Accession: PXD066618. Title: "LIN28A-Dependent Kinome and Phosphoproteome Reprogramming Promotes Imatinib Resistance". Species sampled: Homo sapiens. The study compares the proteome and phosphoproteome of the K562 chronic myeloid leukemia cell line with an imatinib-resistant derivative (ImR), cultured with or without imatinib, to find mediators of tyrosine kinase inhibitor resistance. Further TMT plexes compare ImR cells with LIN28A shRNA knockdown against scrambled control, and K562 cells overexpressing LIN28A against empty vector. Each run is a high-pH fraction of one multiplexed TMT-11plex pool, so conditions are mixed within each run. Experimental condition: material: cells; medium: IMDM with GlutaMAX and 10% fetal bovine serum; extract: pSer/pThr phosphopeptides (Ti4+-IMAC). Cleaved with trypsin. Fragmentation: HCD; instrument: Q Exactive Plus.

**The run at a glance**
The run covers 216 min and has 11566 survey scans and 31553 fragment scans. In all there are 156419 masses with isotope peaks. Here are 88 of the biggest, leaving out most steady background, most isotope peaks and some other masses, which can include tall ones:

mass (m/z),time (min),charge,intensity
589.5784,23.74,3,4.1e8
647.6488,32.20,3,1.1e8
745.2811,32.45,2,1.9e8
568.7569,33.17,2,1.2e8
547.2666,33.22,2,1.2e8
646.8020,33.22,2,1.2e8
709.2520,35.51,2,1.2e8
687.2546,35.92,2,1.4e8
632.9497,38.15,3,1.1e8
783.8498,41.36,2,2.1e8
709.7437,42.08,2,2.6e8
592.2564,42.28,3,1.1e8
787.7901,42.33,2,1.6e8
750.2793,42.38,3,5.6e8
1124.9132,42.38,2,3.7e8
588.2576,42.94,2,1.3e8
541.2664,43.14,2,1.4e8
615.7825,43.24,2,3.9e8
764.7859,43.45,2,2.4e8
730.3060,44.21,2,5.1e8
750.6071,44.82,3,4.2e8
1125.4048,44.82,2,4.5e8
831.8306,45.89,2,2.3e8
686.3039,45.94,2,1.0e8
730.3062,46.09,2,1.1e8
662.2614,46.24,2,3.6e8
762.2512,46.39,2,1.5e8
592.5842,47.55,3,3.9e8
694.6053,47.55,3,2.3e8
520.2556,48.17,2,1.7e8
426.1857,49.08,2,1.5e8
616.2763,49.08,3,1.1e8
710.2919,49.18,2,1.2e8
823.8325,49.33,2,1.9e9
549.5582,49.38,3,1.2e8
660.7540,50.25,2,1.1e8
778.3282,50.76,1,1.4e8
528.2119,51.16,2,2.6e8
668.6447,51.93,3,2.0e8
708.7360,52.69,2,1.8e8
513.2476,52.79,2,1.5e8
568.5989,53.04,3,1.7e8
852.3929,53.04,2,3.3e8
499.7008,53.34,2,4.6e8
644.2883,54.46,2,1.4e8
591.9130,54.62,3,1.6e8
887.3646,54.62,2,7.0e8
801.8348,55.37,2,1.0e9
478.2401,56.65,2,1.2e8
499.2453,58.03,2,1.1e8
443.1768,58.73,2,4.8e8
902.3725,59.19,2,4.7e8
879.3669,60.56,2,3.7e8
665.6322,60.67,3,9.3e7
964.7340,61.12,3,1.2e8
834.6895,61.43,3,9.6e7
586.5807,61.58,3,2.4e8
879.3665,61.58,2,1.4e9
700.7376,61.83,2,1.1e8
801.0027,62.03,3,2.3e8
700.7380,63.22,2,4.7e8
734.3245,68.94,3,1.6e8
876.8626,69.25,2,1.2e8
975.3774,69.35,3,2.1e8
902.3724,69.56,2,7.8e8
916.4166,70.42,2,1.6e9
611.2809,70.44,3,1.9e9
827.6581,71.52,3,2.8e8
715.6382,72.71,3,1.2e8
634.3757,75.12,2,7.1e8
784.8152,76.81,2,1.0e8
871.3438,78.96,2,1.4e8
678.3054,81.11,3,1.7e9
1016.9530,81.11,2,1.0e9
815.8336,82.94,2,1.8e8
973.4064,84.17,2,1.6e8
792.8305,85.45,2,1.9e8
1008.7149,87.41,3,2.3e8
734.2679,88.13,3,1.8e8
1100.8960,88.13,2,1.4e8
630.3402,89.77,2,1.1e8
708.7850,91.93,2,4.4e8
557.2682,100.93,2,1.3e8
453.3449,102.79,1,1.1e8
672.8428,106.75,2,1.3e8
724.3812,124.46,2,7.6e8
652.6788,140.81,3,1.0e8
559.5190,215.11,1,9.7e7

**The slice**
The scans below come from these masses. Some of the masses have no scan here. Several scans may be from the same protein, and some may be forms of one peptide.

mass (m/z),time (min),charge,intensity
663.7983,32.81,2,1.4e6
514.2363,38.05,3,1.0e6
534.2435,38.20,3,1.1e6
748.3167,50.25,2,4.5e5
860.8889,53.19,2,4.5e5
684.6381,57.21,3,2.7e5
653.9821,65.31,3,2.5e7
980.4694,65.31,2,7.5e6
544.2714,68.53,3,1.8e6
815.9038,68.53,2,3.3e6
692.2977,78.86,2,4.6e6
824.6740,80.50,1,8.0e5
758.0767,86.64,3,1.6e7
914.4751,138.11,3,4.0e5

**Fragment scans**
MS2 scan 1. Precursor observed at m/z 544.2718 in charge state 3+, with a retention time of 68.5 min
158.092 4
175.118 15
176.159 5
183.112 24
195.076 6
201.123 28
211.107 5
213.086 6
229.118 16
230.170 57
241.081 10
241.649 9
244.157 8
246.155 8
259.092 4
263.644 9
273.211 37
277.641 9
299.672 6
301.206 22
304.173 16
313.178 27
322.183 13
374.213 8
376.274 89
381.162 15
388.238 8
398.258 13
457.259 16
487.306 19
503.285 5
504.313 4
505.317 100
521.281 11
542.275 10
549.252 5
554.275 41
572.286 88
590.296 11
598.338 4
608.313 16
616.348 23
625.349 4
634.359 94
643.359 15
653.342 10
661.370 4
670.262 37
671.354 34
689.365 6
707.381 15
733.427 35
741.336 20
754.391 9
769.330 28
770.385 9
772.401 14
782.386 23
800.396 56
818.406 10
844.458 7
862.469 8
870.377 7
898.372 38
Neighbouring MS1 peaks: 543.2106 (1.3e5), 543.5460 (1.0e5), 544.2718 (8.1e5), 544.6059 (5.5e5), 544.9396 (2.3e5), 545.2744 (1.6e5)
Suggested sequence: [TMT6plex]-ASS[Phospho]DVEVEEK[TMT6plex] (prob. 0.95)
Source protein: PC4 and SFRS1-interacting protein (PSIP1, O75475)
Explained peaks: 201.123 [int(VE-CO)], 211.107 [int(VE-H2O)], 229.118 [int(VE)], 230.170 [cleaved tag], 241.081 [int(EE-H2O)], 244.157 [y2-H2O++], 259.092 [int(EE)], 273.211 [a1], 301.206 [b1], 376.274 [y1], 388.238 [b2], 457.259 [b3-H3PO4], 487.306 [y2-H2O], 505.317 [y2], 572.286 [b4-H3PO4], 616.348 [y3-H2O], 634.359 [y3], 670.262 [b4], 671.354 [b5-H3PO4], 733.427 [y4], 741.336 [a5], 769.330 [b5], 800.396 [b6-H3PO4], 844.458 [y5-H2O], 862.469 [y5], 870.377 [a6], 898.372 [b6]

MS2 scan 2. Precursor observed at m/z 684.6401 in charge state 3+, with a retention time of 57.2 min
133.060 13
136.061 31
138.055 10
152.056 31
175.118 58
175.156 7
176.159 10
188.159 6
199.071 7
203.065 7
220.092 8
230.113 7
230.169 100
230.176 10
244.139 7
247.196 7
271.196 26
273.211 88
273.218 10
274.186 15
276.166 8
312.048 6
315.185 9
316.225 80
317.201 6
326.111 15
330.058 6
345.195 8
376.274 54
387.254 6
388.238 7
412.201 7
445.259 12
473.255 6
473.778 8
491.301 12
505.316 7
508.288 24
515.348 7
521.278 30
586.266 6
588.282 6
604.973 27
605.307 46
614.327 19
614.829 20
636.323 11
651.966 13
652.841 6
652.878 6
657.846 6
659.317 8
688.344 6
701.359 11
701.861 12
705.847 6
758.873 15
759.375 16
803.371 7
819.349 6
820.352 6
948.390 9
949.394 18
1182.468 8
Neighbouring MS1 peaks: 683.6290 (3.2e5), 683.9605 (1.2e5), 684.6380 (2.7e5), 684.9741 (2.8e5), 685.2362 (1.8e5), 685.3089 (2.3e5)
Suggested sequence: no reliable match

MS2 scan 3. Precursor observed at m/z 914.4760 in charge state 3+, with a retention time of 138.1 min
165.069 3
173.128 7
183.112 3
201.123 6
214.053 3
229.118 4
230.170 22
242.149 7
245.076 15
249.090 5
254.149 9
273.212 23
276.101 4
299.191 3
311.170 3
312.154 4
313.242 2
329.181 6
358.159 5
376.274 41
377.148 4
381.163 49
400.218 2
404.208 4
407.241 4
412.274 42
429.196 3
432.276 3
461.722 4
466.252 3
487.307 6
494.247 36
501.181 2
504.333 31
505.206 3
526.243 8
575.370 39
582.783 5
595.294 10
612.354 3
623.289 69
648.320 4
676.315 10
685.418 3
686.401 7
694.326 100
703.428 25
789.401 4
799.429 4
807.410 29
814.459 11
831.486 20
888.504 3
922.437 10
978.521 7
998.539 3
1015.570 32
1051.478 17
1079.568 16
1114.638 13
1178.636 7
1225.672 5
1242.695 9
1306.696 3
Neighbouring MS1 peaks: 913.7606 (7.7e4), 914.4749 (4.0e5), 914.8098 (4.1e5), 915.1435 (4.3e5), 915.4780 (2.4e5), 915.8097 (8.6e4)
Suggested sequence: [TMT6plex]-C[Trioxidation]IEALDELASLQVTM[Oxidation]QQAQK[TMT6plex] (prob. 0.90)
Source protein: PC4 and SFRS1-interacting protein (PSIP1, O75475)
Explained peaks: 173.128 [int(SL-CO)], 183.112 [int(SL-H2O)], 201.123 [int(SL)], 229.118 [int(LD)], 230.170 [cleaved tag], 242.149 [int(LQ)], 245.076 [int(DE)], 249.090 [int(TM[Oxidation])], 276.101 [int(M[Oxidation]Q)], 311.170 [int(SLQ-H2O)], 329.181 [int(SLQ)], 358.159 [int(LDE)], 376.274 [y1], 377.148 [int(TM[Oxidation]Q)], 381.163 [b1], 400.218 [int(ASLQ)], 429.196 [int(EALD)], 466.252 [a2], 487.307 [y2-NH3], 494.247 [b2], 504.333 [y2], 505.206 [int(TM[Oxidation]QQ)], 575.370 [y3], 595.294 [a3], 623.289 [b3], 676.315 [b4-H2O], 685.418 [y4-H2O], 686.401 [y4-NH3], 694.326 [b4], 703.428 [y4], 789.401 [b5-H2O], 807.410 [b5], 814.459 [y5-NH3], 831.486 [y5], 922.437 [b6], 978.521 [y6], 1015.570 [y7-CH4SO], 1051.478 [b7], 1079.568 [y7], 1114.638 [y8-CH4SO], 1178.636 [y8], 1242.695 [y9-CH4SO], 1306.696 [y9]

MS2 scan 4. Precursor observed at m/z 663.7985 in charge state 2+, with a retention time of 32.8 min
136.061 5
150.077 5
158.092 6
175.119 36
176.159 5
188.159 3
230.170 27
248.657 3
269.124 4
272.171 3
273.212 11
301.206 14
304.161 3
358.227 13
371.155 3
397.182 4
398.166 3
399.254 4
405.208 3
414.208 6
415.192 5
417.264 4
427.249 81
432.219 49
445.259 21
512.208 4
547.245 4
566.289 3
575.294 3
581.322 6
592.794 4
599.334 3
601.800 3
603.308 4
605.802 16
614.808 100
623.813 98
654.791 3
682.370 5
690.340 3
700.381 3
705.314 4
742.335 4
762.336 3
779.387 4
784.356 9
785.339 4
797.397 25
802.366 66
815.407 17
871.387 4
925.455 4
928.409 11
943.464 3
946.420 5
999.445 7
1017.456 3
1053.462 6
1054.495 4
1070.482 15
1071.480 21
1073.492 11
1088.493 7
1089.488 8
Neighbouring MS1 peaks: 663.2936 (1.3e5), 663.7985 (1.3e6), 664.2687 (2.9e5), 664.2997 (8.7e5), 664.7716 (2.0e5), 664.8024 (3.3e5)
Suggested sequence: [TMT6plex]-AGS[Phospho]PGTDQER (prob. 0.99)
Source protein: Lebercilin (LCA5, Q86VQ0)
Explained peaks: 158.092 [y1-NH3], 175.119 [y1], 230.170 [cleaved tag], 273.212 [a1], 301.206 [b1], 304.161 [y2], 358.227 [b2], 371.155 [int(PGTD)], 414.208 [y3-H2O], 415.192 [y3-NH3], 427.249 [b3-H3PO4], 432.219 [y3], 547.245 [y4], 581.322 [b5-H3PO4], 614.808 [precursor-H3PO4++], 654.791 [precursor-H2O++], 682.370 [b6-H3PO4], 705.314 [y6], 762.336 [b6-H2O], 784.356 [y7-H2O], 785.339 [y7-NH3], 797.397 [b7-H3PO4], 802.366 [y7], 871.387 [y8-H3PO4], 925.455 [b8-H3PO4], 928.409 [y9-H3PO4], 1054.495 [b9-H3PO4]

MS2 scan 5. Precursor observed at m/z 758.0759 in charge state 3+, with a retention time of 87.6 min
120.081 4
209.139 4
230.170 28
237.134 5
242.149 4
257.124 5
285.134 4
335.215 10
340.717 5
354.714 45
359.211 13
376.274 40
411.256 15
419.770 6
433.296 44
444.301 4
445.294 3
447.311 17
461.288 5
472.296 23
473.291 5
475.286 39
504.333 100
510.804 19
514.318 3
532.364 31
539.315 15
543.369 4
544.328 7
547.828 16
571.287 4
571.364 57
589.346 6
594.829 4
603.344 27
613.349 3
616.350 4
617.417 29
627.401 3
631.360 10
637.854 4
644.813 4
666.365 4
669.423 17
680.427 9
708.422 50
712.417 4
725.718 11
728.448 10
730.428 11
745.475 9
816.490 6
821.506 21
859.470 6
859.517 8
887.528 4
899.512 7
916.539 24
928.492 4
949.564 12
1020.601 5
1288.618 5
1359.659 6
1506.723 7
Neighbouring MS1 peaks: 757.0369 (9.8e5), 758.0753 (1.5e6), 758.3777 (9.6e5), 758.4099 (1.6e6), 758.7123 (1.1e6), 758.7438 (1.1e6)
Suggested sequence: no confident match

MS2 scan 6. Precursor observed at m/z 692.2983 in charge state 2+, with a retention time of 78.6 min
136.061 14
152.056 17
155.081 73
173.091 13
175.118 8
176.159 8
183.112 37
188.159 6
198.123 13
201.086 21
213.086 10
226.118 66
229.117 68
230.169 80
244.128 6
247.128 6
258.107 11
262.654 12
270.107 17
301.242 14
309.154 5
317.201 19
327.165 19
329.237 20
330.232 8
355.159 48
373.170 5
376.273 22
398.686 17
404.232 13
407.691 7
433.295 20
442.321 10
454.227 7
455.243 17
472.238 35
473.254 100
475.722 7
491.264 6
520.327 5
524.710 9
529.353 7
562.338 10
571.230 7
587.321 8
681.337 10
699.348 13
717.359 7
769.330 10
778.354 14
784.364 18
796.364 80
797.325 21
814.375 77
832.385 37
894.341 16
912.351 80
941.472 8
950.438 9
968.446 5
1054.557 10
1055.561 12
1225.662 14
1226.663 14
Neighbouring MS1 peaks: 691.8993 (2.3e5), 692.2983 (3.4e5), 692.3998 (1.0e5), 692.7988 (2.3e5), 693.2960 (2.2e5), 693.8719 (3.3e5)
Suggested sequence: [TMT6plex]-SSS[Phospho]PEDPGAEV (prob. 0.99)
Source protein: U5 small nuclear ribonucleoprotein TSSC4 (TSSC4, Q9Y5U2)
Explained peaks: 226.118 [int(PGA)], 229.117 [y2-H2O], 230.169 [cleaved tag], 247.128 [y2], 258.107 [int(GAE)], 270.107 [int(DPG)], 317.201 [b1], 355.159 [int(PGAE)], 404.232 [b2], 454.227 [y5-H2O], 472.238 [y5], 473.254 [b3-H3PO4], 571.230 [b3], 699.348 [b5-H3PO4], 769.330 [a5], 797.325 [b5], 814.375 [b6-H3PO4], 894.341 [b6-H2O], 912.351 [b6], 968.446 [b8-H3PO4]

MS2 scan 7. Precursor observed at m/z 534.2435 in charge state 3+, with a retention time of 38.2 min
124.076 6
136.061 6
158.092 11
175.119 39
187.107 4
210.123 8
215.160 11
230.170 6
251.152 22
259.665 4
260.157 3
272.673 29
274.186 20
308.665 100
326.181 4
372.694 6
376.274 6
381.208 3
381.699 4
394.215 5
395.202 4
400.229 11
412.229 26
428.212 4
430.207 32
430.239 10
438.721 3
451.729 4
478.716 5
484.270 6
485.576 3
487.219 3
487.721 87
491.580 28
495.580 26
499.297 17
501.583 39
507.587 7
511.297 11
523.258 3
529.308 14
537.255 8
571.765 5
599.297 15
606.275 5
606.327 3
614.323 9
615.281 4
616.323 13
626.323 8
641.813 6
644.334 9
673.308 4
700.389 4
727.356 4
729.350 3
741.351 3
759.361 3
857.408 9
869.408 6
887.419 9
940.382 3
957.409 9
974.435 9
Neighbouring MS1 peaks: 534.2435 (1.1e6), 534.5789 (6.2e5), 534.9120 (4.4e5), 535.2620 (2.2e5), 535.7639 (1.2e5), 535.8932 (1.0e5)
Suggested sequence: [TMT6plex]-RDDQDDVS[Phospho]SVR (prob. 0.75); else [TMT6plex]-RDDQDDVSS[Phospho]VR (prob. 0.20)
Source protein: La-related protein 1B (LARP1B, Q659C4)
Explained peaks (top candidate): 158.092 [y1-NH3], 175.119 [y1], 187.107 [int(SV)], 230.170 [cleaved tag], 251.152 [b2++], 274.186 [y2], 308.665 [b3++], 372.694 [b4++], 430.207 [b5++], 430.239 [y4-H3PO4], 478.716 [b6-H2O++], 484.270 [b2-NH3], 487.721 [b6++], 501.583 [precursor-H3PO4+++], 529.308 [y5-H3PO4], 537.255 [b7++], 571.765 [b8-H3PO4++], 599.297 [b3-NH3], 615.281 [b9-H3PO4++], 616.323 [b3], 644.334 [y6-H3PO4], 727.356 [b4-NH3], 759.361 [y7-H3PO4], 887.419 [y8-H3PO4], 957.409 [b6-NH3], 974.435 [b6]

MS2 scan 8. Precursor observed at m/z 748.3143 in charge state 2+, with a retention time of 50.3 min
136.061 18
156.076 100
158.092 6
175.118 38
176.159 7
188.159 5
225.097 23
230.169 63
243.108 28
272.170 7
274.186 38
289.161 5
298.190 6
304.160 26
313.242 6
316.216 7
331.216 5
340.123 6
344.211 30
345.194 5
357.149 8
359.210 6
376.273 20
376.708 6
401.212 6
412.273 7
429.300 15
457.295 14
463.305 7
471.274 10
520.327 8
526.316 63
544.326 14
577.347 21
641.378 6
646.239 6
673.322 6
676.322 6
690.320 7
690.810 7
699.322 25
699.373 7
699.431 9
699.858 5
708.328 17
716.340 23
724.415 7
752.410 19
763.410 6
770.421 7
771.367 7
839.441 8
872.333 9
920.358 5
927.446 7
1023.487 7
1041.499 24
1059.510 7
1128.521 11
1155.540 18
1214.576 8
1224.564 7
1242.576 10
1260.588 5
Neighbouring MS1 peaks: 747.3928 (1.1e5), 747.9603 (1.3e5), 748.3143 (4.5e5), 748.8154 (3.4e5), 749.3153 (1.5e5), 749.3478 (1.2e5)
Suggested sequence: [TMT6plex]-NIS[Phospho]PESSDNSH (prob. 0.90)
Source protein: La-related protein 1B (LARP1B, Q659C4)
Explained peaks: 156.076 [y1], 225.097 [y2-H2O], 230.169 [cleaved tag], 243.108 [y2], 316.216 [a1], 340.123 [y3-NH3], 344.211 [b1], 357.149 [y3], 429.300 [a2], 457.295 [b2], 526.316 [b3-H3PO4], 646.239 [y6], 699.322 [precursor-H3PO4++], 752.410 [b5-H3PO4], 839.441 [b6-H3PO4], 872.333 [y8], 1041.499 [b8-H3PO4], 1155.540 [b9-H3PO4], 1242.576 [b10-H3PO4]

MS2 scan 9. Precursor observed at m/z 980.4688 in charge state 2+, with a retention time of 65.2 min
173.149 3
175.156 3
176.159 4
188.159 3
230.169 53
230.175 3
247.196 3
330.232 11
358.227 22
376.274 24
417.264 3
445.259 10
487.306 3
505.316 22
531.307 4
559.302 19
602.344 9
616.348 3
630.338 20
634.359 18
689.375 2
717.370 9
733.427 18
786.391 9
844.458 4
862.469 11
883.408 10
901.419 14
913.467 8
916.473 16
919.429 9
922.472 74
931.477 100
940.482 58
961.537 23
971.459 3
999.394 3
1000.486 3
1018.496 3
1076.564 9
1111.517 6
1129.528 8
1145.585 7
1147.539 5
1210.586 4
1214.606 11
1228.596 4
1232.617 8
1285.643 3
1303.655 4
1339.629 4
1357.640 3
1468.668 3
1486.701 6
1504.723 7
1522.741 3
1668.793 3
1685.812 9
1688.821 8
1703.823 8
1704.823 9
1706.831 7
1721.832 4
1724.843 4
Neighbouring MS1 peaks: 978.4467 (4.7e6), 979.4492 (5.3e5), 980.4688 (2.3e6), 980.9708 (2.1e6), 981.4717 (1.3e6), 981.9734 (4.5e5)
Compared with scan 1, this peptide measures about 329.13 Da heavier. Recurring here: scan 1's y1, y2, y3, y4 and y5. Moved by the same mass: scan 1's b1 to 630.338 (b4 here), b2 to 717.370 (b5 here), b4 to 999.394 (b7 here).
Suggested sequence: [TMT6plex]-QSNASS[Phospho]DVEVEEK[TMT6plex] (prob. 0.98)
Source protein: PC4 and SFRS1-interacting protein (PSIP1, O75475)
Explained peaks: 230.169 [cleaved tag], 330.232 [a1], 358.227 [b1], 376.274 [y1], 417.264 [a2], 445.259 [b2], 487.306 [y2-H2O], 505.316 [y2], 531.307 [a3], 559.302 [b3], 602.344 [a4], 616.348 [y3-H2O], 630.338 [b4], 634.359 [y3], 689.375 [a5], 717.370 [b5], 733.427 [y4], 786.391 [b6-H3PO4], 844.458 [y5-H2O], 862.469 [y5], 901.419 [b7-H3PO4], 931.477 [precursor-H3PO4++], 961.537 [y6], 971.459 [precursor-H2O++], 999.394 [b7], 1000.486 [b8-H3PO4], 1076.564 [y7], 1129.528 [b9-H3PO4], 1145.585 [y8-H3PO4], 1228.596 [b10-H3PO4], 1232.617 [y9-H3PO4], 1303.655 [y10-H3PO4], 1357.640 [b11-H3PO4], 1504.723 [y12-H3PO4]

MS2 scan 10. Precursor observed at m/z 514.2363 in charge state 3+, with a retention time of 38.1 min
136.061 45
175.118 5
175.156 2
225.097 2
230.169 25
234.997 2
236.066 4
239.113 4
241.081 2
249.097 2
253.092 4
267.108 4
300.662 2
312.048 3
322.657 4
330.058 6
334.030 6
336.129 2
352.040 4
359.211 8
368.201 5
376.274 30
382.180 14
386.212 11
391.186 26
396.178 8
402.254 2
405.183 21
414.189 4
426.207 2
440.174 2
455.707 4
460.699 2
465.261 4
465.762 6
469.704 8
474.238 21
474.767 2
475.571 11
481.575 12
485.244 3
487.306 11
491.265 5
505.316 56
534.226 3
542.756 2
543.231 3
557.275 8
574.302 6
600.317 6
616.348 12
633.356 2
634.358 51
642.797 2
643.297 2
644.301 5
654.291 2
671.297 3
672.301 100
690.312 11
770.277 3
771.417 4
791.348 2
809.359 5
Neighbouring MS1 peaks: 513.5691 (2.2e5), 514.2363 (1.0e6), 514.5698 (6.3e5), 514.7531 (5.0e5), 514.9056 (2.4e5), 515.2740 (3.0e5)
Suggested sequence: [TMT6plex]-EDT[Phospho]DHEEK[TMT6plex] (prob. 0.99)
Source protein: PC4 and SFRS1-interacting protein (PSIP1, O75475)
Explained peaks: 225.097 [int(DH-CO)], 230.169 [cleaved tag], 239.113 [int(HE-CO)], 249.097 [int(HE-H2O)], 253.092 [int(DH)], 267.108 [int(HE)], 359.211 [b1], 376.274 [y1], 386.212 [y4++], 405.183 [b5-H3PO4++], 469.704 [b6-H3PO4++], 474.238 [b2], 481.575 [precursor-H3PO4+++], 485.244 [y6-H3PO4++], 487.306 [y2-H2O], 505.316 [y2], 534.226 [y6++], 542.756 [y7-H3PO4++], 557.275 [b3-H3PO4], 616.348 [y3-H2O], 634.358 [y3], 672.301 [b4-H3PO4], 770.277 [b4], 771.417 [y4], 809.359 [b5-H3PO4]

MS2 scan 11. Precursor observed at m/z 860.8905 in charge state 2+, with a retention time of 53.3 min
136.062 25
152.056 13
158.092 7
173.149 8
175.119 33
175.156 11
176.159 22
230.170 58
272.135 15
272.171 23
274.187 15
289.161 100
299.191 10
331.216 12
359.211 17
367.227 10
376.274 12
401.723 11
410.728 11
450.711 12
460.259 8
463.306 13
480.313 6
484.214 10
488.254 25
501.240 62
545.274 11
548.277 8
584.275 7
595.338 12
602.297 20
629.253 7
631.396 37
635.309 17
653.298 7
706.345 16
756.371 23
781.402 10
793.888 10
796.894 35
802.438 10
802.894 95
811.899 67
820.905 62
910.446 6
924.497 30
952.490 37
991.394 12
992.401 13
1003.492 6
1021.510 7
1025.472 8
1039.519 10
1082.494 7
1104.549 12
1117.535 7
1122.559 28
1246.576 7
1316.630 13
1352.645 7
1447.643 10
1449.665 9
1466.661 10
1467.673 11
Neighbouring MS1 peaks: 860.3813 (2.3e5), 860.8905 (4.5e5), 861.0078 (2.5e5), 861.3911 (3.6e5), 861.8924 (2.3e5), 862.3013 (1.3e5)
Suggested sequence: [TMT6plex]-EEGGPGPVST[Phospho]PDNR (prob. 0.99)
Source protein: E3 ubiquitin-protein ligase BRE1B (RNF40, O75150)
Explained peaks: 158.092 [y1-NH3], 175.119 [y1], 230.170 [cleaved tag], 272.135 [y2-NH3], 289.161 [y2], 331.216 [a1], 359.211 [b1], 460.259 [a2], 484.214 [y4-NH3], 488.254 [b2], 501.240 [y4], 545.274 [b3], 584.275 [y5-H3PO4], 602.297 [b4], 756.371 [b6], 811.899 [precursor-H3PO4++], 924.497 [a8], 952.490 [b8], 1021.510 [b9-H2O], 1039.519 [b9], 1122.559 [b10-H3PO4]

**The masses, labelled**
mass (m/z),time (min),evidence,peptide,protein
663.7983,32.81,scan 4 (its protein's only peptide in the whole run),[TMT6plex]-AGS[Phospho]PGTDQER,LCA5 (rests on one peptide)
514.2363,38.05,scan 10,[TMT6plex]-EDT[Phospho]DHEEK[TMT6plex],PSIP1
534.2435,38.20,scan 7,[TMT6plex]-RDDQDDVS[Phospho]SVR (site uncertain),LARP1B
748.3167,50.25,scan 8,[TMT6plex]-NIS[Phospho]PESSDNSH,LARP1B
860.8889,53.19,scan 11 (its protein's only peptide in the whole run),[TMT6plex]-EEGGPGPVST[Phospho]PDNR,RNF40 (rests on one peptide)
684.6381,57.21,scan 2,unassigned,-
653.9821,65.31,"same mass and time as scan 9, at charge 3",[TMT6plex]-QSNASS[Phospho]DVEVEEK[TMT6plex],PSIP1
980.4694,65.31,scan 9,[TMT6plex]-QSNASS[Phospho]DVEVEEK[TMT6plex],PSIP1
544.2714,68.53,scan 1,[TMT6plex]-ASS[Phospho]DVEVEEK[TMT6plex],PSIP1
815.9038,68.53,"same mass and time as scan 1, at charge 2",[TMT6plex]-ASS[Phospho]DVEVEEK[TMT6plex],PSIP1
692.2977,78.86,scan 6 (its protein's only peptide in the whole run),[TMT6plex]-SSS[Phospho]PEDPGAEV,TSSC4 (rests on one peptide)
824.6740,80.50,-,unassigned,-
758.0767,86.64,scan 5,unassigned,-
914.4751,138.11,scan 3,[TMT6plex]-C[Trioxidation]IEALDELASLQVTM[Oxidation]QQAQK[TMT6plex],PSIP1

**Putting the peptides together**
- Scans 1, 3, 9 and 10: 4 peptides of PC4 and SFRS1-interacting protein (PSIP1, O75475). These scans cover residues 101-113, 120-127 and 373-392 of its 530 residues.
- Scans 7 and 8: 2 peptides of La-related protein 1B (LARP1B, Q659C4). These scans cover residues 128-138 and 904-914 of its 914 residues.